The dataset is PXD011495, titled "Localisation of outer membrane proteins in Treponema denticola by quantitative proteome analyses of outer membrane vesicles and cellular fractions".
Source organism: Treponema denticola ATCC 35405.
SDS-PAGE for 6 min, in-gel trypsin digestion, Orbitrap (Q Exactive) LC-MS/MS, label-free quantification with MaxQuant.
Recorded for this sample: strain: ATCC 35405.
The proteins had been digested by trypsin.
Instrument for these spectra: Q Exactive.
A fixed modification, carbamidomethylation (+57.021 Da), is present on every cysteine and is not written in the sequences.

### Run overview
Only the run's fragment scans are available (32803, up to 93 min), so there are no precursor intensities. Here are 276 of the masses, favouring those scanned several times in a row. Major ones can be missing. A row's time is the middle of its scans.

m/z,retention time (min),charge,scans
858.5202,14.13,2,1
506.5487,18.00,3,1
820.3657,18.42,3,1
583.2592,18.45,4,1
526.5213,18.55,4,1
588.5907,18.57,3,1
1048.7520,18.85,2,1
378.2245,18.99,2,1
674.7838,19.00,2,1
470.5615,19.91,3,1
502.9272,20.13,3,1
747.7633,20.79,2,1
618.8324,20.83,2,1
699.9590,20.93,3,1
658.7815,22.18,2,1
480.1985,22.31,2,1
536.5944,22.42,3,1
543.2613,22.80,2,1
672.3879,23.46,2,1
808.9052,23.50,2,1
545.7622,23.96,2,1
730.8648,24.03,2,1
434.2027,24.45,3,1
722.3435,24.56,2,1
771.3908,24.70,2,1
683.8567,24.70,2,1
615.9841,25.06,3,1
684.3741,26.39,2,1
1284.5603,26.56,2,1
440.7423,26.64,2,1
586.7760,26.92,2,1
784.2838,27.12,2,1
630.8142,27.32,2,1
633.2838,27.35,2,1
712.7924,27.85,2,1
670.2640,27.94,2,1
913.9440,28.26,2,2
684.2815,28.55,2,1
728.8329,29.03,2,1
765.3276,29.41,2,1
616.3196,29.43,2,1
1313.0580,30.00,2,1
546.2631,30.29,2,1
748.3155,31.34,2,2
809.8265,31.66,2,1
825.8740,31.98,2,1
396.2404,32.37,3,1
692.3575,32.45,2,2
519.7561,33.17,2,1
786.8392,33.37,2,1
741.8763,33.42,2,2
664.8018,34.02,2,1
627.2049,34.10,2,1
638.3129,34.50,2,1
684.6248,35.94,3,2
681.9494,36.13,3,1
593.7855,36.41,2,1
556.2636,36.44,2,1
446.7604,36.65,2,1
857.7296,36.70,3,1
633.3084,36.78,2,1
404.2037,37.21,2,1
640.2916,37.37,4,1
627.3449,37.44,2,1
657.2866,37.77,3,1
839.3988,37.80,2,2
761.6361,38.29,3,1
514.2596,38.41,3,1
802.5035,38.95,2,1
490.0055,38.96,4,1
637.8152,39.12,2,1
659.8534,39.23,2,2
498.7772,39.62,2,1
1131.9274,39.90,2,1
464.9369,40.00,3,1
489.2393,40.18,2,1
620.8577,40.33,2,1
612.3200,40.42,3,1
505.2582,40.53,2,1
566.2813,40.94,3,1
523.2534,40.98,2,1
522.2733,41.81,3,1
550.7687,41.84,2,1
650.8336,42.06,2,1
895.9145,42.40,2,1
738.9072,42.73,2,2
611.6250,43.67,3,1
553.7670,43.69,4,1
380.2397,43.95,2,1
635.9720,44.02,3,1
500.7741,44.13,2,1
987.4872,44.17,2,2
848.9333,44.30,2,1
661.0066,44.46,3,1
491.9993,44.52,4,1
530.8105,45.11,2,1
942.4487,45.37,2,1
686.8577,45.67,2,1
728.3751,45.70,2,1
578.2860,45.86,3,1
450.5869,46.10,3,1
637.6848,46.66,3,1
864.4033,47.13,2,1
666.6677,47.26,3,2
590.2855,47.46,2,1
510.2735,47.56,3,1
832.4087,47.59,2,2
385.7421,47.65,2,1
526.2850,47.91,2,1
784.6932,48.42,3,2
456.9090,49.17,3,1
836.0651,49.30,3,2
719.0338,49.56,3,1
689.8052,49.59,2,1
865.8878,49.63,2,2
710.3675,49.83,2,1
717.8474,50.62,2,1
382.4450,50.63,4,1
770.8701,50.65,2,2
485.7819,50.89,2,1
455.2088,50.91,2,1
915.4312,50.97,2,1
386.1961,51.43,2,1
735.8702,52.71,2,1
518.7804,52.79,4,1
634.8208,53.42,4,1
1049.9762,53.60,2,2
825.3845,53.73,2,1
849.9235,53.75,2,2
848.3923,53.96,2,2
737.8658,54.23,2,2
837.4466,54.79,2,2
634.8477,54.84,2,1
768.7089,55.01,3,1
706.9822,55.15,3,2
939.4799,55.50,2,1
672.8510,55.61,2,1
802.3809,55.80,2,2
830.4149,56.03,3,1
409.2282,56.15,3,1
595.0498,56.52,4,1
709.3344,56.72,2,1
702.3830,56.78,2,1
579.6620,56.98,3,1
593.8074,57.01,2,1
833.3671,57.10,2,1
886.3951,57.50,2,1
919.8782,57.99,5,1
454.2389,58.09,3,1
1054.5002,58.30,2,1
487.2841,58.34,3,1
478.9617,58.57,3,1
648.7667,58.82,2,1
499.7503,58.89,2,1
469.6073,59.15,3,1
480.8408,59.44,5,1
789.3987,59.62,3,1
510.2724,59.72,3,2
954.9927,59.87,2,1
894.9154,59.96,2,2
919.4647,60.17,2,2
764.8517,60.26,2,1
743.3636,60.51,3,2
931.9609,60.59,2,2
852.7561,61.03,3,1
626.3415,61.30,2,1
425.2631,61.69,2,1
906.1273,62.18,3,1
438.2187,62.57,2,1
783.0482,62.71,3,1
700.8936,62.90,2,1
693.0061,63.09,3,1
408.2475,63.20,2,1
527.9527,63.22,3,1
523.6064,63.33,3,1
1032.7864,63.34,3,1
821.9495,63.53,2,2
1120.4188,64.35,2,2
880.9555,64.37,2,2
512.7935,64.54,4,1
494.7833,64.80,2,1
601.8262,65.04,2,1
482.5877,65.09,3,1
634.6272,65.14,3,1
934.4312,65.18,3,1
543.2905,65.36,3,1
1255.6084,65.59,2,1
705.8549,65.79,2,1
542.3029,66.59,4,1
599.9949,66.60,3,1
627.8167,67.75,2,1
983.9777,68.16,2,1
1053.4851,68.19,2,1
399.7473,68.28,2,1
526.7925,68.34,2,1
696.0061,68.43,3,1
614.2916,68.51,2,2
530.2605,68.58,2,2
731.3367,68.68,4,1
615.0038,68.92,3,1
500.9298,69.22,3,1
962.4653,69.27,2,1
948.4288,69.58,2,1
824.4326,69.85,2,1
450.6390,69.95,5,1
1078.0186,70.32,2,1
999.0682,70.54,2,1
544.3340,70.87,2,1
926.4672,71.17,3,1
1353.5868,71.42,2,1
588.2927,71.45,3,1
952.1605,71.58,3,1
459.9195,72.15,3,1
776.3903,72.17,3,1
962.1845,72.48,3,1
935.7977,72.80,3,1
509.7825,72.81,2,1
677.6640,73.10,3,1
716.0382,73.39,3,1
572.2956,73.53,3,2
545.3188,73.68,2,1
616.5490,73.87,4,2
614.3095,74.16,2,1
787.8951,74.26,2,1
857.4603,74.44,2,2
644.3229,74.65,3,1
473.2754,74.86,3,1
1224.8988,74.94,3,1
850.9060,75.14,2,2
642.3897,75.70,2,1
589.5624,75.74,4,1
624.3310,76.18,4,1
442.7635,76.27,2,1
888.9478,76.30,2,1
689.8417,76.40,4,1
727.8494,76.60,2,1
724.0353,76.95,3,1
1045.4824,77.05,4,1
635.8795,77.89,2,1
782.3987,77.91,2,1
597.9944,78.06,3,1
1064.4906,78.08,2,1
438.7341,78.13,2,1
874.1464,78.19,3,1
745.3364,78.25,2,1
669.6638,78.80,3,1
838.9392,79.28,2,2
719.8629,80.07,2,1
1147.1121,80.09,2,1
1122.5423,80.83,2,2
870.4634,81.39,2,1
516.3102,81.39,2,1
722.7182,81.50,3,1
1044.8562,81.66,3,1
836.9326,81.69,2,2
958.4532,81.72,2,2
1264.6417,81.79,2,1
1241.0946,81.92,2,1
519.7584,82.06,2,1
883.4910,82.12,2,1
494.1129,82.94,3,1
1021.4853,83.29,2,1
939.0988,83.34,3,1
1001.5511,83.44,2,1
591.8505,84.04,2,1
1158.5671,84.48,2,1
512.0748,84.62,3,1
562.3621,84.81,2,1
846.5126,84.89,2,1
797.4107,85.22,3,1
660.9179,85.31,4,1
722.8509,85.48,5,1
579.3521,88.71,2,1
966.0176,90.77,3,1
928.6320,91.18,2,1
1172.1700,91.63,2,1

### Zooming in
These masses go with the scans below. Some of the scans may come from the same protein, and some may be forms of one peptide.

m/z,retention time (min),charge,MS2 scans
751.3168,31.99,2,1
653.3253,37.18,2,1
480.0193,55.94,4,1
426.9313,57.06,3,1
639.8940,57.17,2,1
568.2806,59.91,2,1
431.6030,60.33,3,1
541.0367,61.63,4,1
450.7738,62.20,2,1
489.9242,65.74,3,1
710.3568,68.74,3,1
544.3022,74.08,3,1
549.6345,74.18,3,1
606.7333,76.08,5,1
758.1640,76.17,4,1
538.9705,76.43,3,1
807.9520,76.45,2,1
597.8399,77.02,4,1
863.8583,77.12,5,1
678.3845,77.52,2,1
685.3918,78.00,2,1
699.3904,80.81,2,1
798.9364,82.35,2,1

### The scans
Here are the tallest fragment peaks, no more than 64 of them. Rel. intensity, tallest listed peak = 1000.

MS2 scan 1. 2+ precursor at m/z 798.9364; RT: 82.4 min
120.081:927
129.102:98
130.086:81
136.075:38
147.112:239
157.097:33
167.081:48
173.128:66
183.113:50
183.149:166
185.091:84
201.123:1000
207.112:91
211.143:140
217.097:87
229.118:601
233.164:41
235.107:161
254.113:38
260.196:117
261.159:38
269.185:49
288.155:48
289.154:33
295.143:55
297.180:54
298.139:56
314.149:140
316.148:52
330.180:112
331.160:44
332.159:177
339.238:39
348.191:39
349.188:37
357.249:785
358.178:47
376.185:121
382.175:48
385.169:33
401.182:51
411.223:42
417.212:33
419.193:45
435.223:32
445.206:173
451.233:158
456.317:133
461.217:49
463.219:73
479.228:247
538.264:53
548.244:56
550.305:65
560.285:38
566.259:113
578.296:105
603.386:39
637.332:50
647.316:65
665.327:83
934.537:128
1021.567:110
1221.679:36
Fragment assignments:
- 201.123: a2+
- 120.081: imm(F)
- 357.249: y3+
- 229.118: b2+
- 479.228: PSFF internal
- 147.112: y1+
- 332.159: PSF internal
- 445.206: b4-H2O+
- 183.149: PL-CO internal
- 235.107: FS internal
- 211.143: PL internal
- 314.149: PSF-H2O internal
- 456.317: y4+
- 934.537: y8+
- 376.185: b3+
- 260.196: y2+
- 1021.567: y9+
- 578.296: PSFFV internal
- 129.102: y1-H2O+
- 207.112: FS-CO internal
- 217.097: FS-H2O internal
- 185.091: SP internal
- 130.086: y1-NH3+
- 463.219: b4+
- 295.143: FF internal
- 382.175: SFF internal
- 167.081: SP-H2O internal
- 288.155: SLS internal
- 358.178: b3-H2O+
- 419.193: SPSF internal
- 233.164: LF-CO internal
- 603.386: y5+
- 348.191: a3+
- 339.238: y3-H2O+
- 261.159: LF internal
- 1221.679: y11+
- 157.097: SP-CO internal
- 435.223: a4+
Top candidate: DLFSLSPSFFVPLK, probability 0.99
Source protein: Diguanylate cyclase A (dgcA, Q73RG3)

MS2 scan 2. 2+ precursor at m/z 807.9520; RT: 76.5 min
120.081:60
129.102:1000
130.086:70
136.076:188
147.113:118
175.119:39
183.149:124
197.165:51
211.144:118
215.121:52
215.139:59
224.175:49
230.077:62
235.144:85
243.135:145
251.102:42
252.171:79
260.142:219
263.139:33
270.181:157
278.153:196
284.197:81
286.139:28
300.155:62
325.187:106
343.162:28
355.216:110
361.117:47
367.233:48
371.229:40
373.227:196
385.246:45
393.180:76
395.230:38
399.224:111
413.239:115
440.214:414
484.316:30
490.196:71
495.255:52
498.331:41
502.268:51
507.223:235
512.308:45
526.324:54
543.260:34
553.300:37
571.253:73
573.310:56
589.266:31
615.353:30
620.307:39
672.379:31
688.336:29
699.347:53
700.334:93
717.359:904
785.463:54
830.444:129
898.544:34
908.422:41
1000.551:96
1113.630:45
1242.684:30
Fragment assignments:
- 129.102: y1-H2O+
- 717.359: y6+
- 440.214: PIND internal
- 507.223: y4+
- 260.142: b2+
- 278.153: y2+
- 373.227: b3+
- 243.135: LE internal
- 830.444: y7+
- 183.149: IP-CO internal
- 147.113: y1+
- 211.144: IP internal
- 413.239: LELG internal
- 355.216: b3-H2O+
- 325.187: PIN internal
- 1000.551: y9+
- 700.334: y6-NH3+
- 284.197: LGI internal
- 393.180: y3+
- 571.253: PINDM internal
- 490.196: y4-NH3+
- 130.086: y1-NH3+
- 230.077: ND internal
- 300.155: ELG internal
- 215.139: LE-CO internal
- 785.463: b7+
- 699.347: y6-H2O+
- 502.268: b4+
- 361.117: NDM internal
- 1113.630: y10+
- 371.229: KLE internal
- 620.307: y5+
- 898.544: b8+
- 672.379: b6+
- 1242.684: y11+
- 484.316: KLEL internal
- 615.353: b5+
- 343.162: IND internal
Top candidate: MKLELGIIPINDMK, probability 0.99
Source protein: Glycine reductase complex proprotein GrdE2 (grdE-2, Q73KU7)

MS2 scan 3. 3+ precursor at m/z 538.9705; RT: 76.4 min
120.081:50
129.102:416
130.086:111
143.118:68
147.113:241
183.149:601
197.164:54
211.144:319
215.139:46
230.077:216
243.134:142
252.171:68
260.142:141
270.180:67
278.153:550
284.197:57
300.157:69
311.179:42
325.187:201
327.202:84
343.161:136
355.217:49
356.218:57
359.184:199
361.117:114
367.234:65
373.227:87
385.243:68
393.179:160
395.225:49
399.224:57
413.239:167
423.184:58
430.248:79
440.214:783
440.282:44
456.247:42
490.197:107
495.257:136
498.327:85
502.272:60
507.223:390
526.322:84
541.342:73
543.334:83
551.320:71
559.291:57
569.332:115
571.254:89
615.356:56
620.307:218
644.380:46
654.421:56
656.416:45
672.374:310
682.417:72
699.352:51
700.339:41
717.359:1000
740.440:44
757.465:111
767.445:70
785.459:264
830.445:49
The same neutral mass as scan 2, in a different charge state and at about the same time. The peaks in common include that scan's b7+, y1+, y2+, y3+, y4+, y5+, y6+ and y7+.
Fragment assignments:
- 717.359: y6+
- 440.214: PIND internal
- 183.149: IP-CO internal
- 278.153: y2+
- 129.102: y1-H2O+
- 507.223: y4+
- 211.144: IP internal
- 672.374: b6+
- 785.459: b7+
- 147.113: y1+
- 620.307: y5+
- 230.077: ND internal
- 325.187: PIN internal
- 359.184: y6++
- 413.239: LELG internal
- 393.179: y3+
- 243.134: LE internal
- 260.142: b2+
- 343.161: IND internal
- 361.117: NDM internal
- 757.465: a7+
- 130.086: y1-NH3+
- 490.197: y4-NH3+
- 571.254: PINDM internal
- 373.227: b3+
- 767.445: b7-H2O+
- 300.157: ELG internal
- 502.272: b4+
- 356.218: LEL internal
- 284.197: LGI internal
- 615.356: b5+
- 699.352: y6-H2O+
- 830.445: y7+
- 355.217: b3-H2O+
- 644.380: a6+
- 215.139: LE-CO internal
- 700.339: y6-NH3+
Top candidate: MKLELGIIPINDMK, probability 0.99
Source protein: Glycine reductase complex proprotein GrdE2 (grdE-2, Q73KU7)

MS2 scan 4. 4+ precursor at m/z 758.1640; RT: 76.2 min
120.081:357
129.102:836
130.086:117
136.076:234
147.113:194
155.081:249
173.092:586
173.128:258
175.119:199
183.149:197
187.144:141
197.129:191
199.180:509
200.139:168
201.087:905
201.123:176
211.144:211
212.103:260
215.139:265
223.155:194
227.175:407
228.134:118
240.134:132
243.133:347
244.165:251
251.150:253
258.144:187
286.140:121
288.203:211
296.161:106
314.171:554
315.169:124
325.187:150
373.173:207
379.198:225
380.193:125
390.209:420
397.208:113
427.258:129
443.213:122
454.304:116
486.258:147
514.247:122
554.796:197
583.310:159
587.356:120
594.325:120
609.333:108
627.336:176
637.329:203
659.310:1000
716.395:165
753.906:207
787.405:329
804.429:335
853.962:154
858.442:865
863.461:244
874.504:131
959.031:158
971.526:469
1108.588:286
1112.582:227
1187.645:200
Fragment assignments:
- 659.310: y6+
- 201.087: b2+
- 858.442: y8+
- 173.092: a2+
- 314.171: b3+
- 199.180: LI-CO internal
- 971.526: y9+
- 390.209: y3+
- 227.175: LI internal
- 243.133: EL internal
- 804.429: y15++
- 787.405: y7+
- 1108.588: y10+
- 215.139: EL-CO internal
- 173.128: VT-CO internal
- 251.150: LH internal
- 155.081: PG internal
- 1112.582: b10+
- 211.144: PL internal
- 753.906: y14++
- 373.173: KED internal
- 175.119: y1+
- 554.796: y10++
- 183.149: PL-CO internal
- 223.155: LH-CO internal
- 258.144: KE internal
- 201.123: VT internal
- 627.336: b6+
- 200.139: AK internal
- 716.395: y13-H2O++
- 959.031: y18++
- 853.962: y16++
- 486.258: a5+
- 240.134: KE-H2O internal
- 427.258: LEAL internal
- 380.193: ELH internal
- 443.213: b4+
- 514.247: b5+
- 286.140: GVE internal
- 296.161: b3-H2O+
Top candidate: AELEALIKEDPLVTGVELHIAKPGDNTR via the M+1 peak, probability 0.99
Source protein: Glycine reductase complex proprotein GrdE2 (grdE-2, Q73KU7)

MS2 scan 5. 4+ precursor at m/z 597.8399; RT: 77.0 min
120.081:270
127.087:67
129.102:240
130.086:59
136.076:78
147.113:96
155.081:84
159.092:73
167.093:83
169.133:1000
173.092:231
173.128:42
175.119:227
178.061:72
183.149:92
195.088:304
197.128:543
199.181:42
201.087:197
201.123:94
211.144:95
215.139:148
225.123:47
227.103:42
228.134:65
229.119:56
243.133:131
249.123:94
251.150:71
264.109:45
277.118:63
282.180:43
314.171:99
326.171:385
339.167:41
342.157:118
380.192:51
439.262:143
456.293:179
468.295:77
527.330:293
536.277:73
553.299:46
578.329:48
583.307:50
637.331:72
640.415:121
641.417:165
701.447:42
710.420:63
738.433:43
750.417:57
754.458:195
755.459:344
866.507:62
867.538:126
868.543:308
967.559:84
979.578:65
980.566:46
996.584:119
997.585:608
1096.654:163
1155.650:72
Fragment assignments:
- 129.102: y1-H2O+
- 173.092: a2+
- 201.087: b2+
- 314.171: b3+
- 147.113: y1+
- 201.123: y2-NH3+
- 967.559: y9+
- 468.295: y4+
- 710.420: y6+
- 866.507: y8+
- 130.086: y1-NH3+
Top candidate: AELEALIKEDPLVTGVELHIAK, probability 0.90
Source protein: Glycine reductase complex proprotein GrdE2 (grdE-2, Q73KU7)

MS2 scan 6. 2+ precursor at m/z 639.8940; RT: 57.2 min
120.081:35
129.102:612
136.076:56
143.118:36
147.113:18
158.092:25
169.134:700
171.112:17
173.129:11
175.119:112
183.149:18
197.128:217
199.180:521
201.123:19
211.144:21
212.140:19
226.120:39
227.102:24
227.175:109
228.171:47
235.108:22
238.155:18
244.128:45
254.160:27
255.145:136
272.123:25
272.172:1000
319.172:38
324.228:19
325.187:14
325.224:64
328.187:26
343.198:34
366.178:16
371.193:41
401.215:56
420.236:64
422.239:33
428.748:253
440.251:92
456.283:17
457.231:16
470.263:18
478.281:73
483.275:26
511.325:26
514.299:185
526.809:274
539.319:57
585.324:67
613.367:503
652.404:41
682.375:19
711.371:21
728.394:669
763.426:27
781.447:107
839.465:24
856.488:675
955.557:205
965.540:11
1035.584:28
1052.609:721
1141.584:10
Fragment assignments:
- 272.172: y2+
- 1052.609: y9+
- 169.134: PV-CO internal
- 856.488: y7+
- 728.394: y6+
- 199.180: a2+
- 613.367: y5+
- 526.809: y9++
- 428.748: y7++
- 197.128: PV internal
- 955.557: y8+
- 514.299: y4+
- 255.145: y2-NH3+
- 175.119: y1+
- 227.175: b2+
- 440.251: PVKD internal
- 478.281: y8++
- 420.236: y7-NH3++
- 325.224: PVK internal
- 539.319: PVKDV internal
- 401.215: y3+
- 228.171: VK internal
- 244.128: KD internal
- 652.404: PVKDVL internal
- 343.198: VKD internal
- 1035.584: y9-NH3+
- 254.160: y2-H2O+
- 328.187: DVL internal
- 158.092: y1-NH3+
- 227.102: EP internal
- 839.465: y7-NH3+
- 711.371: y6-NH3+
- 211.144: IP internal
- 324.228: b3+
- 183.149: IP-CO internal
- 456.283: KDVL internal
- 457.231: DVLE internal
Top candidate: IIPVKDVLEPR, probability 0.99
Source protein: Glycine reductase complex proprotein GrdE2 (grdE-2, Q73KU7)

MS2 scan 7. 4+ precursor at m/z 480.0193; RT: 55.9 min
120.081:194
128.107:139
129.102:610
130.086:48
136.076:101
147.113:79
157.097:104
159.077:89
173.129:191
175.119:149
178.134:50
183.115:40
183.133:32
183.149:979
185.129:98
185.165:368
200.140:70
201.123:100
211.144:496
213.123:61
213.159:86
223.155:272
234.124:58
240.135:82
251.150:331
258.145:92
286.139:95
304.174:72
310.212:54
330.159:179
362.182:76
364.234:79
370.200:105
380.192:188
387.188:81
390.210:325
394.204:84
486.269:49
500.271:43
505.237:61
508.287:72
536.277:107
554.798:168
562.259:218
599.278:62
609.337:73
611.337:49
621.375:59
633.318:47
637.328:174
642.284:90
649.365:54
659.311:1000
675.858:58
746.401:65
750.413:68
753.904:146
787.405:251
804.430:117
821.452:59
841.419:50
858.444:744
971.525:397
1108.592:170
Fragment assignments:
- 659.311: y6+
- 183.149: a2+
- 858.444: y8+
- 129.102: GV-CO internal
- 211.144: b2+
- 971.525: y9+
- 185.165: LV-CO internal
- 251.150: LH internal
- 390.210: y3+
- 223.155: LH-CO internal
- 787.405: y7+
- 562.259: y5+
- 173.129: VT-CO internal
- 380.192: ELH internal
- 330.159: y6++
- 1108.592: y10+
- 554.798: y10++
- 175.119: y1+
- 753.904: y14++
- 804.430: y15++
- 370.200: y10+++
- 157.097: GV internal
- 201.123: VT internal
- 185.129: IA internal
- 286.139: GVE internal
- 258.145: VTG internal
- 642.284: y6-NH3+
- 159.077: TG internal
- 213.159: LV internal
- 394.204: y7++
- 240.135: VTG-H2O internal
- 387.188: TGVE internal
- 364.234: LHI internal
- 362.182: ELH-H2O internal
- 200.140: AK internal
- 505.237: y4+
- 821.452: b16++
- 675.858: y12++
- 310.212: b3+
- 841.419: y8-NH3+
- 611.337: y11++
- 486.269: y9++
- 183.115: VT-H2O internal
Top candidate: PLVTGVELHIAKPGDNTR, probability 0.99
Source protein: Glycine reductase complex proprotein GrdE2 (grdE-2, Q73KU7)

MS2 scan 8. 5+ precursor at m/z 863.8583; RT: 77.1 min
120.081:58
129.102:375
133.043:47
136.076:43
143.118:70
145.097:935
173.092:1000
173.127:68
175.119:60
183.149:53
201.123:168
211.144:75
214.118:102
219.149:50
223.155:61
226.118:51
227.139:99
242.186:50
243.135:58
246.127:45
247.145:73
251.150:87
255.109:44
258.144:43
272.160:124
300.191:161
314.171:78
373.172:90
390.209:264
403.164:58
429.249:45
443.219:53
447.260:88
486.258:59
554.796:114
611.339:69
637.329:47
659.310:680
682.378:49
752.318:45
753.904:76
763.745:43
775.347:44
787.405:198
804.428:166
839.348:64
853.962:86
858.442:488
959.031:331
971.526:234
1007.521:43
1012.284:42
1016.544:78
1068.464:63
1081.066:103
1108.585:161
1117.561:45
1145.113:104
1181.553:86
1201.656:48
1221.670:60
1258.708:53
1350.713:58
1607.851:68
Relative to scan 7, the neutral mass is about 2398.21 Da heavier. The peaks in common include scan 7's y7+, y8+, y9+, y10+, y10++, y11++, y14++ and y15++.
Fragment assignments:
- 173.092: b2+
- 145.097: a2+
- 659.310: y6+
- 858.442: y8+
- 959.031: y18++
- 390.209: y3+
- 971.526: y9+
- 787.405: y7+
- 201.123: VT internal
- 804.428: y15++
- 1108.585: y10+
- 272.160: b3+
- 554.796: y10++
- 1145.113: y21++
- 1081.066: y20++
- 214.118: VN internal
- 373.172: KED internal
- 251.150: LH internal
- 853.962: y16++
- 314.171: AEL internal
- 1016.544: y19++
- 753.904: y14++
- 211.144: PL internal
- 611.339: y11++
- 1607.851: y15+
- 173.127: VT-CO internal
- 223.155: LH-CO internal
- 1221.670: y11+
- 175.119: y1+
- 486.258: IKED internal
- 243.135: LE internal
- 403.164: CLE internal
- 1350.713: y12+
- 183.149: PL-CO internal
- 242.186: IK internal
- 1201.656: y22++
- 133.043: imm(C(cam))
- 258.144: KE internal
- 763.745: y21+++
Top candidate: TAVNGTCLEVNKAELEALIKEDPLVTGVELHIAKPGDNTR, probability 0.99
Source protein: Glycine reductase complex proprotein GrdE2 (grdE-2, Q73KU7)

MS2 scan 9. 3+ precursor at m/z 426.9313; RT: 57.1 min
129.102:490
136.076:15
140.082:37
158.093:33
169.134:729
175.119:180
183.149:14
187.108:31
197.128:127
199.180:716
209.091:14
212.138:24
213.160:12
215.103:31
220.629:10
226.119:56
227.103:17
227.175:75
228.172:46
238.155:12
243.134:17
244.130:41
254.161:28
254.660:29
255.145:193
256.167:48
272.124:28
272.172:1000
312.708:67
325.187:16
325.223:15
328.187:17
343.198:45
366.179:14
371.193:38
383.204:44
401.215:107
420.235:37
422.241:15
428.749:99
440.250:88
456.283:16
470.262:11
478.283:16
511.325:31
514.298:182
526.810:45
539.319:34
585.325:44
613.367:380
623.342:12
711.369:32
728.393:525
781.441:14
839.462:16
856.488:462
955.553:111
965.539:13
The same neutral mass as scan 6, in a different charge state and at about the same time. The peaks in common include scan 6's y4+, y5+, y6+, y7+, y7++, y8+, y8++ and y9++.
Fragment assignments:
- 272.172: y2+
- 169.134: PV-CO internal
- 199.180: a2+
- 728.393: y6+
- 856.488: y7+
- 613.367: y5+
- 255.145: y2-NH3+
- 514.298: y4+
- 175.119: y1+
- 197.128: PV internal
- 955.553: y8+
- 401.215: y3+
- 428.749: y7++
- 440.250: PVKD internal
- 227.175: b2+
- 228.172: VK internal
- 343.198: VKD internal
- 526.810: y9++
- 383.204: y3-H2O+
- 244.130: KD internal
- 420.235: y7-NH3++
- 539.319: PVKDV internal
- 158.093: y1-NH3+
- 711.369: y6-NH3+
- 215.103: DV internal
- 187.108: DV-CO internal
- 254.161: y2-H2O+
- 227.103: EP internal
- 243.134: LE internal
- 328.187: DVL internal
- 456.283: KDVL internal
- 839.462: y7-NH3+
- 478.283: y8++
- 325.223: PVK internal
- 209.091: EP-H2O internal
- 213.160: VL internal
Top candidate: IIPVKDVLEPR, probability 0.99
Source protein: Glycine reductase complex proprotein GrdE2 (grdE-2, Q73KU7)

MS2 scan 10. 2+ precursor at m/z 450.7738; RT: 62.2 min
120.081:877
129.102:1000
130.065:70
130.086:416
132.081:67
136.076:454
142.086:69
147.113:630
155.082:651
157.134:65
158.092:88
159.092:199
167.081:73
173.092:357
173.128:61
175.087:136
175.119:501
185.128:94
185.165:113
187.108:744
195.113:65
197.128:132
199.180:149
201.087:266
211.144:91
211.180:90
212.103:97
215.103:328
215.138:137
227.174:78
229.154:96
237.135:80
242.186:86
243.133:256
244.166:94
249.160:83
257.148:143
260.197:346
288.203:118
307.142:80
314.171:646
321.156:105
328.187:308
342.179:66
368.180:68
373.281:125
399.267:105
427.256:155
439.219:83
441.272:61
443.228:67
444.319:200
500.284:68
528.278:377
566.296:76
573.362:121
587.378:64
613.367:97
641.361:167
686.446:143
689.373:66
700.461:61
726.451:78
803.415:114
Fragment assignments:
- 129.102: y1-H2O+
- 187.108: a2+
- 314.171: LEA internal
- 147.113: y1+
- 130.086: y1-NH3+
- 260.197: y2+
- 215.103: b2+
- 328.187: b3+
- 444.319: y4+
- 427.256: LEAL internal
- 686.446: y6+
- 373.281: y3+
- 573.362: y5+
- 242.186: y2-H2O+
- 439.219: b4-H2O+
Top candidate: AE(+14.02)LEALIK, probability 0.85
Source protein: Glycine reductase complex proprotein GrdE2 (grdE-2, Q73KU7)

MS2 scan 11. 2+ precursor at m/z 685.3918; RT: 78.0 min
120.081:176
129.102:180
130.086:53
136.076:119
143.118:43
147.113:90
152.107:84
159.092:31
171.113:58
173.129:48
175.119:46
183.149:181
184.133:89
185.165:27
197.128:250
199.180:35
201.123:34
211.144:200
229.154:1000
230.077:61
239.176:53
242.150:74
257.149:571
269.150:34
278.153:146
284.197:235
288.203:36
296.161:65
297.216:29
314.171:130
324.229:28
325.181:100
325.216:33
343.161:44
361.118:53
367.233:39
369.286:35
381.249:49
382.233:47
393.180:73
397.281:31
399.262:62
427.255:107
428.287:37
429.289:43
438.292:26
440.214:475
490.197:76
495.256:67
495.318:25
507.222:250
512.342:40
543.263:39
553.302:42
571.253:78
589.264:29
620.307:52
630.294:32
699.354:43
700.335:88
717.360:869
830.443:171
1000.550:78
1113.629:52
Compared with scan 2, the neutral mass is about 245.12 Da lighter. Shared peaks include that scan's y2+, y3+, y4+, y5+, y6+, y7+, y9+ and y10+. Shifted by that mass: scan 2's b4+ to 257.149 (b2+ here), b6+ to 427.255 (b4+ here).
Fragment assignments:
- 229.154: a2+
- 717.360: y6+
- 257.149: b2+
- 440.214: PIND internal
- 507.222: y4+
- 284.197: LGI internal
- 211.144: IP internal
- 183.149: IP-CO internal
- 129.102: y1-H2O+
- 830.443: y7+
- 278.153: y2+
- 314.171: E(+14.02)LG internal
- 427.255: b4+
- 147.113: y1+
- 700.335: y6-NH3+
- 571.253: PINDM internal
- 1000.550: y9+
- 490.197: y4-NH3+
- 393.180: y3+
- 296.161: E(+14.02)LG-H2O internal
- 399.262: a4+
- 230.077: ND internal
- 171.113: LG internal
- 361.118: NDM internal
- 130.086: y1-NH3+
- 620.307: y5+
- 1113.629: y10+
- 381.249: GIIP internal
- 343.161: IND internal
- 143.118: LG-CO internal
- 699.354: y6-H2O+
- 397.281: LGII internal
- 324.229: IIP internal
Top candidate: LE(+14.02)LGIIPINDMK, probability 0.90
Source protein: Glycine reductase complex proprotein GrdE2 (grdE-2, Q73KU7)

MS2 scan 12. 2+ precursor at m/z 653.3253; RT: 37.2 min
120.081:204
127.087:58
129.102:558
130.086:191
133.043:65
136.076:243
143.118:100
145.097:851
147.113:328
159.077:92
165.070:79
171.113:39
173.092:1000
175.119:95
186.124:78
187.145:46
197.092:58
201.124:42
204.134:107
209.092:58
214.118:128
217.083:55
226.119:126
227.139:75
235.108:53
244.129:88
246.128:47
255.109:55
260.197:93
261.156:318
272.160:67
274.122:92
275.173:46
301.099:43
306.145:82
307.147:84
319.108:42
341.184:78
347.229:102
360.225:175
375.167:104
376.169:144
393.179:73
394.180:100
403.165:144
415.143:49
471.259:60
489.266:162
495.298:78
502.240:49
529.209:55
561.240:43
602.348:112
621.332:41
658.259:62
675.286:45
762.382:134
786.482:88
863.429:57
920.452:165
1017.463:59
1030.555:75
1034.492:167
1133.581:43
Fragment assignments:
- 173.092: b2+
- 145.097: a2+
- 129.102: y1-H2O+
- 147.113: y1+
- 261.156: y2+
- 130.086: y1-NH3+
- 360.225: y3+
- 1034.492: y9+
- 920.452: y8+
- 489.266: y4+
- 403.165: CLE internal
- 762.382: y6+
- 214.118: VN internal
- 602.348: y5+
- 375.167: TCL internal
- 143.118: AV-CO internal
- 159.077: GT internal
- 274.122: CL internal
- 244.129: y2-NH3+
- 186.124: VN-CO internal
- 272.160: b3+
- 133.043: imm(C(cam))
- 471.259: y4-H2O+
- 1017.463: y9-NH3+
- 863.429: y7+
- 246.128: CL-CO internal
- 301.099: GTC-H2O internal
- 319.108: GTC internal
- 171.113: AV internal
Top candidate: TAVNGTCLEVNK, probability 0.99
Source protein: Glycine reductase complex proprotein GrdE2 (grdE-2, Q73KU7)

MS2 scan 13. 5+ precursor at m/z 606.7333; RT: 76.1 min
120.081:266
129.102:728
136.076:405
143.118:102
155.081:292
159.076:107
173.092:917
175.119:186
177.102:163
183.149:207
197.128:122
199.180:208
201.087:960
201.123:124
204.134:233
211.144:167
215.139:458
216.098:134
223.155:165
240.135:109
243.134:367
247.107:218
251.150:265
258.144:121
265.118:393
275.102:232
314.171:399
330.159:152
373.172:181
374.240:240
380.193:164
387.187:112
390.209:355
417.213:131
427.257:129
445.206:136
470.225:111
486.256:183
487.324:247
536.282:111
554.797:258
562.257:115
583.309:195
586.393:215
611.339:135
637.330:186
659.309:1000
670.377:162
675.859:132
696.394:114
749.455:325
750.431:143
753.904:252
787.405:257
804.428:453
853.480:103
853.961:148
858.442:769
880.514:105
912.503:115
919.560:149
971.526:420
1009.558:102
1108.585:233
Fragment assignments:
- 659.309: y6+
- 201.087: b2+
- 173.092: a2+
- 858.442: y8+
- 215.139: EL-CO internal
- 804.428: y15++
- 971.526: y9+
- 314.171: b3+
- 243.134: EL internal
- 390.209: y3+
- 155.081: PG internal
- 251.150: LH internal
- 554.797: y10++
- 787.405: y7+
- 753.904: y14++
- 1108.585: y10+
- 183.149: PL-CO internal
- 175.119: y1+
- 486.256: IKED internal
- 373.172: KED internal
- 211.144: PL internal
- 223.155: LH-CO internal
- 380.193: ELH internal
- 330.159: y6++
- 853.961: y16++
- 611.339: y11++
- 216.098: NT internal
- 675.859: y12++
- 427.257: LEAL internal
- 201.123: VT internal
- 258.144: KE internal
- 562.257: y5+
- 387.187: TGVE internal
- 470.225: KEDP internal
- 240.135: KE-H2O internal
- 159.076: TG internal
Top candidate: AELEALIKEDPLVTGVELHIAKPGDNTR via the M+1 peak, probability 0.99
Source protein: Glycine reductase complex proprotein GrdE2 (grdE-2, Q73KU7)

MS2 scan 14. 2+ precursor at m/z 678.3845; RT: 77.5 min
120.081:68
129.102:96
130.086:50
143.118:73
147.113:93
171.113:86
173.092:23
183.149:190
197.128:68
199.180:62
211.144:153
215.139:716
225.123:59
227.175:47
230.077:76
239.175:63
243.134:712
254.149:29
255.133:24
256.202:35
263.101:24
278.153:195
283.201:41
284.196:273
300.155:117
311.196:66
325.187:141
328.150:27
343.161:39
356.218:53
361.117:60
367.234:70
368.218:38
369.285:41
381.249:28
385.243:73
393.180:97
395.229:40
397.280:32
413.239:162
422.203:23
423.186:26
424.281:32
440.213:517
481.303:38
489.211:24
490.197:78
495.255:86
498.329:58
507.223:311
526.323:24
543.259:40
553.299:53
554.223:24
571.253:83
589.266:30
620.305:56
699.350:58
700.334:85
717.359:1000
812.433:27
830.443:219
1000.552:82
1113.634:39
Compared with scan 11, this peptide measures about 14.01 Da lighter. Shared peaks include scan 11's y2+, y3+, y4+, y5+, y6+, y7+, y9+ and y10+. Moved by the same mass: that scan's b2+ to 243.134, b4+ to 413.239.
Fragment assignments:
- 717.359: y6+
- 215.139: a2+
- 243.134: b2+
- 440.213: PIND internal
- 507.223: y4+
- 284.196: LGI internal
- 830.443: y7+
- 278.153: y2+
- 183.149: IP-CO internal
- 413.239: b4+
- 211.144: IP internal
- 325.187: PIN internal
- 300.155: ELG internal
- 393.180: y3+
- 129.102: y1-H2O+
- 147.113: y1+
- 171.113: LG internal
- 700.334: y6-NH3+
- 571.253: PINDM internal
- 1000.552: y9+
- 490.197: y4-NH3+
- 230.077: ND internal
- 143.118: LG-CO internal
- 385.243: a4+
- 199.180: II-CO internal
- 361.117: NDM internal
- 225.123: b2-H2O+
- 498.329: a5+
- 699.350: y6-H2O+
- 620.305: y5+
- 356.218: b3+
- 130.086: y1-NH3+
- 227.175: II internal
- 395.229: b4-H2O+
- 343.161: IND internal
- 1113.634: y10+
- 397.280: LGII internal
- 381.249: GIIP internal
- 812.433: y7-H2O+
- 526.323: b5+
- 489.211: y4-H2O+
Top candidate: LELGIIPINDMK, probability 0.99
Source protein: Glycine reductase complex proprotein GrdE2 (grdE-2, Q73KU7)

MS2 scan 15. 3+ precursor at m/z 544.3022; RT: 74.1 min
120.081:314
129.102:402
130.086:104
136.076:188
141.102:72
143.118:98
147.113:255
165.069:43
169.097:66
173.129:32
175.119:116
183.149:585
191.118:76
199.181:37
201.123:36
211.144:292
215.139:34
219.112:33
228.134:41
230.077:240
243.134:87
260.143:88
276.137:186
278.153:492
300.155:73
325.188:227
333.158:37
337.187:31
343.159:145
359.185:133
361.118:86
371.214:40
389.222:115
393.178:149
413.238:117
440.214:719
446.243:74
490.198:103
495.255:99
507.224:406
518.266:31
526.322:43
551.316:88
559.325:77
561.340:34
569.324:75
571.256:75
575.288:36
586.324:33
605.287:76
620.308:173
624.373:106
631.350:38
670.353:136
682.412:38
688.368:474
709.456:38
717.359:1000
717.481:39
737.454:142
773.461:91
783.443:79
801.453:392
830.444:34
Relative to scan 3, this peptide measures about 16.00 Da heavier. Shared peaks include scan 3's y1+, y2+, y3+, y4+, y5+, y6+, y6++ and y7+. Moved by the same mass: that scan's b2+ to 276.137, b3+ to 389.222, b4+ to 518.266, b5+ to 631.350, b6+ to 688.368.
Fragment assignments:
- 717.359: y6+
- 440.214: PIND internal
- 183.149: IP-CO internal
- 278.153: y2+
- 688.368: b6+
- 507.224: y4+
- 129.102: y1-H2O+
- 801.453: b7+
- 211.144: IP internal
- 147.113: y1+
- 230.077: ND internal
- 325.188: PIN internal
- 276.137: b2+
- 620.308: y5+
- 393.178: y3+
- 343.159: IND internal
- 737.454: b7-CH4SO+
- 670.353: b6-H2O+
- 359.185: y6++
- 413.238: LELG internal
- 389.222: b3+
- 624.373: b6-CH4SO+
- 130.086: y1-NH3+
- 490.198: y4-NH3+
- 773.461: a7+
- 260.143: y2-H2O+
- 243.134: LE internal
- 361.118: NDM internal
- 783.443: b7-H2O+
- 571.256: PINDM internal
- 300.155: ELG internal
- 228.134: IN internal
- 371.214: b3-H2O+
- 631.350: b5+
- 215.139: LE-CO internal
- 830.444: y7+
- 518.266: b4+
Top candidate: M(+15.99)KLELGIIPINDMK, probability 0.99
Source protein: Glycine reductase complex proprotein GrdE2 (grdE-2, Q73KU7)

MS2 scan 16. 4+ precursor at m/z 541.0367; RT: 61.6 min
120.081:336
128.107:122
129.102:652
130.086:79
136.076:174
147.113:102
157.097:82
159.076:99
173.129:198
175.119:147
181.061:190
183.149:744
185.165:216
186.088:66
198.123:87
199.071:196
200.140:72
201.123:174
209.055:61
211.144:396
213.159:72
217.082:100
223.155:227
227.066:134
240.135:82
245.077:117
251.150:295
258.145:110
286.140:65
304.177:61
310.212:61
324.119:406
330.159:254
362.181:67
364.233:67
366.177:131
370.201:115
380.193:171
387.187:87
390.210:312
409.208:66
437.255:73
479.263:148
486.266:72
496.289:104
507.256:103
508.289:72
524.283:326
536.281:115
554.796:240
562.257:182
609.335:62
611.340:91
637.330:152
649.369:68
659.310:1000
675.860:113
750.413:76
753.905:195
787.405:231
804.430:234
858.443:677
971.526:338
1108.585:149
Against scan 7, this peptide measures about 244.07 Da heavier. Recurring here: that scan's y9++, y10+, y10++, y10+++, y11++, y12++, y14++ and y15++.
Fragment assignments:
- 659.310: y6+
- 183.149: PL-CO internal
- 858.443: y8+
- 129.102: GV-CO internal
- 324.119: b3-H2O+
- 211.144: PL internal
- 971.526: y9+
- 390.210: y3+
- 251.150: LH internal
- 330.159: y6++
- 554.796: y10++
- 804.430: y15++
- 787.405: y7+
- 223.155: LH-CO internal
- 185.165: LV-CO internal
- 173.129: VT-CO internal
- 753.905: y14++
- 562.257: y5+
- 201.123: VT internal
- 380.193: ELH internal
- 1108.585: y10+
- 479.263: VELH internal
- 175.119: y1+
- 227.066: b2-H2O+
- 245.077: b2+
- 370.201: y10+++
- 675.860: y12++
- 258.145: VTG internal
- 217.082: a2+
- 159.076: TG internal
- 611.340: y11++
- 387.187: TGVE internal
- 240.135: VTG-H2O internal
- 157.097: GV internal
- 200.140: AK internal
- 213.159: LV internal
- 486.266: y9++
- 362.181: ELH-H2O internal
- 364.233: LHI internal
- 286.140: GVE internal
- 310.212: PLV internal
Top candidate: EDPLVTGVELHIAKPGDNTR, probability 0.99
Source protein: Glycine reductase complex proprotein GrdE2 (grdE-2, Q73KU7)

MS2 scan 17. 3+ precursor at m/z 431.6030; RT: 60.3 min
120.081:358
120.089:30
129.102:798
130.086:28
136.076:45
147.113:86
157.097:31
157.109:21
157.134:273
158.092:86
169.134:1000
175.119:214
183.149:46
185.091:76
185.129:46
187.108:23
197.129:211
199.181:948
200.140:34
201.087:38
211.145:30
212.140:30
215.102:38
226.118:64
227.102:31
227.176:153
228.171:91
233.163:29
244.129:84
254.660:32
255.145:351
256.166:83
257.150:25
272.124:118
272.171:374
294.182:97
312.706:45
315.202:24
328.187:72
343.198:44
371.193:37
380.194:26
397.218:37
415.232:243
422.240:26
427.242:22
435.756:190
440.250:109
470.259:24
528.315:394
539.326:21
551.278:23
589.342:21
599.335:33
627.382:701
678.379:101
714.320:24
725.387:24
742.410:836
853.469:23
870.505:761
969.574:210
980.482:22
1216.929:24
Relative to scan 6, the neutral mass is about 14.01 Da heavier. The peaks in common include that scan's b2+, y1+ and y2+. Shifted by that mass: that scan's y3+ to 415.232, y4+ to 528.315, y5+ to 627.382, y6+ to 742.410, y7+ to 870.505.
Fragment assignments:
- 169.134: PV-CO internal
- 199.181: a2+
- 742.410: y6+
- 870.505: y7+
- 627.382: y5+
- 528.315: y4+
- 272.171: y2+
- 255.145: y2-NH3+
- 415.232: y3+
- 175.119: y1+
- 197.129: PV internal
- 969.574: y8+
- 435.756: y7++
- 227.176: b2+
- 440.250: PVKD internal
- 228.171: VK internal
- 158.092: y1-NH3+
- 244.129: KD internal
- 328.187: DVL internal
- 183.149: IP-CO internal
- 343.198: VKD internal
- 215.102: DV internal
- 397.218: y3-H2O+
- 211.145: IP internal
- 257.150: LE(+14.02) internal
- 725.387: y6-NH3+
- 187.108: DV-CO internal
- 427.242: y7-NH3++
- 157.109: y1-H2O+
Top candidate: IIPVKDVLE(+14.02)PR, probability 0.90
Source protein: Glycine reductase complex proprotein GrdE2 (grdE-2, Q73KU7)

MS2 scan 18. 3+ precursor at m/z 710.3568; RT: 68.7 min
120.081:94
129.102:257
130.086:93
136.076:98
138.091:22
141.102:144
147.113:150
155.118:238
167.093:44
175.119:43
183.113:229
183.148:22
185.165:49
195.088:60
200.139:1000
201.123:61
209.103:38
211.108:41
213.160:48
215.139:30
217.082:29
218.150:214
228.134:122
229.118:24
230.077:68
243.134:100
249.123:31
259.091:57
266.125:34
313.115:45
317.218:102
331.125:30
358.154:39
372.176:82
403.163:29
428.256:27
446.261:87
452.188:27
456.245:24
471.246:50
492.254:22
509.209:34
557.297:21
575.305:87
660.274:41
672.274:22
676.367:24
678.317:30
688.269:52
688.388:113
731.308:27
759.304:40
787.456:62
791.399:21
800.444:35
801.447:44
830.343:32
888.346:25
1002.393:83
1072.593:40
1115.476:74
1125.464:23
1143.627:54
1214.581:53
Fragment assignments:
- 200.139: a2+
- 129.102: y1-H2O+
- 218.150: y2+
- 147.113: y1+
- 228.134: b2+
- 688.388: y6+
- 317.218: y3+
- 243.134: LE internal
- 136.076: imm(Y)
- 130.086: y1-NH3+
- 575.305: y5+
- 446.261: y4+
- 372.176: LEE internal
- 230.077: ND internal
- 787.456: y7+
- 201.123: y2-NH3+
- 195.088: GH internal
- 259.091: EE internal
- 1143.627: y11+
- 471.246: VLEE internal
- 185.165: IV-CO internal
- 213.160: IV internal
- 313.115: NDT-H2O internal
- 167.093: GH-CO internal
- 211.108: b2-NH3+
- 1072.593: y10+
- 209.103: HA internal
- 266.125: GHA internal
- 215.139: LE-CO internal
- 331.125: NDT internal
- 217.082: DT internal
- 229.118: DI internal
- 676.367: y13++
- 557.297: y5-H2O+
Top candidate: NINDTYGHAAGDIVLEEVAK, probability 0.99
Source protein: Diguanylate cyclase A (dgcA, Q73RG3)

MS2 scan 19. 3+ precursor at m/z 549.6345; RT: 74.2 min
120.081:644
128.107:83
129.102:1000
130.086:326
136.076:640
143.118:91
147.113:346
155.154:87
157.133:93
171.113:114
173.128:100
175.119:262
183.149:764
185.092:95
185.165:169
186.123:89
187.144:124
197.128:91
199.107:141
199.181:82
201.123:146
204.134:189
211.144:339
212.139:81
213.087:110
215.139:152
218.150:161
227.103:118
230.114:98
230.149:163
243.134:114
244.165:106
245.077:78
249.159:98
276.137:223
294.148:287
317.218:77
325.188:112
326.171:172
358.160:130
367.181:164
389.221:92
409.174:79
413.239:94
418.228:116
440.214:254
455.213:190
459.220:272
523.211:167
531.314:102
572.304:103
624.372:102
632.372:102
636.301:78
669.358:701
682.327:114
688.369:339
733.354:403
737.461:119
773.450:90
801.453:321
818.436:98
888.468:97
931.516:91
Against scan 15, this peptide measures about 16.00 Da heavier. Recurring here: scan 15's b2+, b3+, b6+, b7+ and y1+. Shifted by that mass, divided by the ion's charge: scan 15's y2+ to 294.148, y3+ to 409.174, y5+ to 636.301, y6+ to 733.354, y6++ to 367.181.
Fragment assignments:
- 129.102: y1-H2O+
- 669.358: y6-CH4SO+
- 733.354: y6+
- 147.113: y1+
- 688.369: b6+
- 130.086: y1-NH3+
- 801.453: b7+
- 294.148: y2+
- 459.220: y4-CH4SO+
- 440.214: PIND internal
- 276.137: b2+
- 367.181: y6++
- 230.149: y2-CH4SO+
- 325.188: PIN internal
- 572.304: y5-CH4SO+
- 624.372: b6-CH4SO+
- 413.239: LELG internal
- 389.221: b3+
- 212.139: b2-CH4SO+
- 409.174: y3+
- 636.301: y5+
Top candidate: M(+15.99)KLELGIIPINDM(+15.99)K, probability 0.99
Source protein: Glycine reductase complex proprotein GrdE2 (grdE-2, Q73KU7)

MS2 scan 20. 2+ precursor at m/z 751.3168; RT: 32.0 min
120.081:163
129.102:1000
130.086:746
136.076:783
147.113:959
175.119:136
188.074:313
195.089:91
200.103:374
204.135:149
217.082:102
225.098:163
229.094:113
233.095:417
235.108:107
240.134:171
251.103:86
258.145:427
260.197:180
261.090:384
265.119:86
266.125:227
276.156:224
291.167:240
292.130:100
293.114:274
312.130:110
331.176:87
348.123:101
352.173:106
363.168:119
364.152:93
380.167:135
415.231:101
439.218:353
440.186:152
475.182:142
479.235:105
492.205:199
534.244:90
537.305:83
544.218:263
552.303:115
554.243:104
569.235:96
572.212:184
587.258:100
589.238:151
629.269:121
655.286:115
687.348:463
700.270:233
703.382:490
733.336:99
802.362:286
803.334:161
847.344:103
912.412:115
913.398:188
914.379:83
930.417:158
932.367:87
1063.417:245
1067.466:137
Fragment assignments:
- 129.102: y1-H2O+
- 147.113: y1+
- 136.076: imm(Y)
- 130.086: y1-NH3+
- 258.145: y2-H2O+
- 233.095: a2+
- 261.090: b2+
- 439.218: y3+
- 802.362: y6+
- 293.114: YE internal
- 544.218: a5+
- 1063.417: b9+
- 700.270: b6+
- 266.125: HQ internal
- 276.156: y2+
- 492.205: QFTD internal
- 913.398: y7-NH3+
- 572.212: b5+
- 225.098: SH internal
- 120.081: imm(F)
- 930.417: y7+
- 440.186: SSHQ internal
- 1067.466: y8+
- 912.412: y7-H2O+
- 655.286: y5+
- 312.130: SSH internal
- 554.243: y4+
- 847.344: b7+
- 217.082: ES internal
- 348.123: b3+
- 364.152: FTD internal
- 534.244: y8++
- 265.119: YE-CO internal
Top candidate: MESSHQFTDYEK, probability 0.99
Source protein: Diguanylate cyclase A (dgcA, Q73RG3)

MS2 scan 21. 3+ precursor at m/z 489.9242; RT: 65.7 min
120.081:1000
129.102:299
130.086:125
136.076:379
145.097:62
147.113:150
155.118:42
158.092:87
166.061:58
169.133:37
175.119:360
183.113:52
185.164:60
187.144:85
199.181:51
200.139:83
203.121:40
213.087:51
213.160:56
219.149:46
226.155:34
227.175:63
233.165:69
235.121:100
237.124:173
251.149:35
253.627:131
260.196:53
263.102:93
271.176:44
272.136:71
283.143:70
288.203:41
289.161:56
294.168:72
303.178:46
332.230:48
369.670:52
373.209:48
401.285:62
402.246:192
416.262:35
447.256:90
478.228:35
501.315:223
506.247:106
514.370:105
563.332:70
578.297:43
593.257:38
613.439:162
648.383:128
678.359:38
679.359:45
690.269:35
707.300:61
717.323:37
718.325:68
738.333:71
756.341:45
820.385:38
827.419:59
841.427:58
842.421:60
Fragment assignments:
- 120.081: imm(F)
- 175.119: y1+
- 501.315: y4+
- 402.246: y3+
- 648.383: y5+
- 158.092: y1-NH3+
- 272.136: y2-NH3+
- 707.300: b6+
- 289.161: y2+
- 593.257: b5+
- 820.385: b7+
- 478.228: b4+
- 690.269: b6-NH3+
Top candidate: KSFDDNLFVLNR, probability 0.99
Source protein: Diguanylate cyclase A (dgcA, Q73RG3)
Apparently also in the isolation window: RHPDYSVVLLLR, charge 3, m/z 489.95; its peaks: y2+ 288.203, b2+ 294.168, y3+ 401.285, b4+ 506.247, y4+ 514.370, y5+ 613.439, b6+ 756.341

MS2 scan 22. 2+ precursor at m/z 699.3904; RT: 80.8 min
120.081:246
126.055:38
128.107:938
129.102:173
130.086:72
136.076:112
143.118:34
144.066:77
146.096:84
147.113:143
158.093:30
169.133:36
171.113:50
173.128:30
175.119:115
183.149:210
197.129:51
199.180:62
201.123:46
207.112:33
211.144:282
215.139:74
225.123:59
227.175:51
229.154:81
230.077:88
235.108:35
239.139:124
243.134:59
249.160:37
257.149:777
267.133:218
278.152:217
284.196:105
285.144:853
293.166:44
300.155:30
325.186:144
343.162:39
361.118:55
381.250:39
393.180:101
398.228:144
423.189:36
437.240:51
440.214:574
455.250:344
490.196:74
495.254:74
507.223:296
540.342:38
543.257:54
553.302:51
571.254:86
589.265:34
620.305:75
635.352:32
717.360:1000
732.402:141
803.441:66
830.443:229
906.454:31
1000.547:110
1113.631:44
Against scan 14, this peptide measures about 42.01 Da heavier. The peaks in common include that scan's y2+, y3+, y4+, y5+, y6+, y7+, y9+ and y10+. Shifted by that mass: scan 14's b2+ to 285.144, b3+ to 398.228, b4+ to 455.250.
Fragment assignments:
- 717.360: y6+
- 128.107: a1+
- 285.144: b2+
- 257.149: a2+
- 440.214: PIND internal
- 455.250: b4+
- 507.223: y4+
- 211.144: IP internal
- 830.443: y7+
- 267.133: b2-H2O+
- 278.152: y2+
- 183.149: IP-CO internal
- 129.102: y1-H2O+
- 325.186: PIN internal
- 398.228: b3+
- 147.113: y1+
- 1000.547: y9+
- 284.196: LGI internal
- 393.180: y3+
- 230.077: ND internal
- 571.254: PINDM internal
- 620.305: y5+
- 215.139: EL-CO internal
- 490.196: y4-NH3+
- 130.086: y1-NH3+
- 199.180: II-CO internal
- 243.134: EL internal
- 225.123: EL-H2O internal
- 361.118: NDM internal
- 227.175: II internal
- 437.240: b4-H2O+
- 171.113: LG internal
- 1113.631: y10+
- 343.162: IND internal
- 381.250: GIIP internal
- 143.118: LG-CO internal
- 300.155: ELG internal
Top candidate: (+42.01)-LELGIIPINDMK, probability 0.85
Source protein: Glycine reductase complex proprotein GrdE2 (grdE-2, Q73KU7)

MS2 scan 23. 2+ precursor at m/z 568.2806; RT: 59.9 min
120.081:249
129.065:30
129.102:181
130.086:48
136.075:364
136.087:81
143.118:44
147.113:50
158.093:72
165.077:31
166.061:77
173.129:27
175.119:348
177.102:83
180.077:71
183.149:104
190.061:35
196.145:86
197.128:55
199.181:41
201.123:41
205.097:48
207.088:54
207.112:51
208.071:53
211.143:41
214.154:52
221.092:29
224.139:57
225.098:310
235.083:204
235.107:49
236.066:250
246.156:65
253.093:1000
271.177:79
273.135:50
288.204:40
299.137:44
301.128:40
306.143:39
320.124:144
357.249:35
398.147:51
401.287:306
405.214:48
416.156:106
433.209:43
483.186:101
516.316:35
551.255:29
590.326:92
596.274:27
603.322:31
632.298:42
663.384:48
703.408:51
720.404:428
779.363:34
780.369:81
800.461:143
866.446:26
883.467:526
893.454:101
Fragment assignments:
- 253.093: b2+
- 883.467: y7+
- 720.404: y6+
- 136.075: imm(Y)
- 175.119: y1+
- 225.098: a2+
- 401.287: y3+
- 120.081: imm(F)
- 235.083: b2-H2O+
- 320.124: GFD internal
- 416.156: b3+
- 483.186: YGFD internal
- 177.102: GF-CO internal
- 271.177: y2-NH3+
- 158.093: y1-NH3+
- 398.147: b3-H2O+
- 273.135: HY-CO internal
- 663.384: y5+
- 205.097: GF internal
- 433.209: GFDI internal
- 301.128: HY internal
- 288.204: y2+
- 516.316: y4+
- 221.092: YG internal
- 866.446: y7-NH3+
Top candidate: DHYGFDIIR, probability 0.99
Source protein: Diguanylate cyclase A (dgcA, Q73RG3)

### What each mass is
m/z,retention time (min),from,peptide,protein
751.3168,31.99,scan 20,MESSHQFTDYEK,dgcA
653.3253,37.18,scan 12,TAVNGTCLEVNK,grdE-2
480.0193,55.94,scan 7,PLVTGVELHIAKPGDNTR,grdE-2
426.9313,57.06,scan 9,IIPVKDVLEPR,grdE-2
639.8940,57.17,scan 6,IIPVKDVLEPR,grdE-2
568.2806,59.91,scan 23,DHYGFDIIR,dgcA
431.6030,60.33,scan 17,IIPVKDVLE(+14.02)PR,grdE-2
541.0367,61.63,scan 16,EDPLVTGVELHIAKPGDNTR,grdE-2
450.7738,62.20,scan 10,AE(+14.02)LEALIK,grdE-2
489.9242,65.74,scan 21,KSFDDNLFVLNR,dgcA
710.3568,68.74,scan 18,NINDTYGHAAGDIVLEEVAK,dgcA
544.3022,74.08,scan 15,M(+15.99)KLELGIIPINDMK,grdE-2
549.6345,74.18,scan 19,M(+15.99)KLELGIIPINDM(+15.99)K,grdE-2
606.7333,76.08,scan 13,AELEALIKEDPLVTGVELHIAKPGDNTR via the M+1 peak,grdE-2
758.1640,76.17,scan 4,AELEALIKEDPLVTGVELHIAKPGDNTR via the M+1 peak,grdE-2
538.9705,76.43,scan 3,MKLELGIIPINDMK,grdE-2
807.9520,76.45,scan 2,MKLELGIIPINDMK,grdE-2
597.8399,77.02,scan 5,AELEALIKEDPLVTGVELHIAK,grdE-2
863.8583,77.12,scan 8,TAVNGTCLEVNKAELEALIKEDPLVTGVELHIAKPGDNTR,grdE-2
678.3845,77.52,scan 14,LELGIIPINDMK,grdE-2
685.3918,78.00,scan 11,LE(+14.02)LGIIPINDMK,grdE-2
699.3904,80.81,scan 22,(+42.01)-LELGIIPINDMK,grdE-2
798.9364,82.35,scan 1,DLFSLSPSFFVPLK,dgcA

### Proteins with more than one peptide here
- Scans 1, 18, 20, 21 and 23: 5 peptides of Diguanylate cyclase A (dgcA, Q73RG3). These scans cover residues 78-98, 138-151, 166-177 and 247-266 of its 371 residues.
- Scans 2, 3, 4, 5, 6, 7, 8, 9, 10, 11, 12, 13, 14, 15, 16, 17, 19 and 22: 10 peptides of Glycine reductase complex proprotein GrdE2 (grdE-2, Q73KU7). These scans cover residues 1-14 and 19-69 of its 429 residues.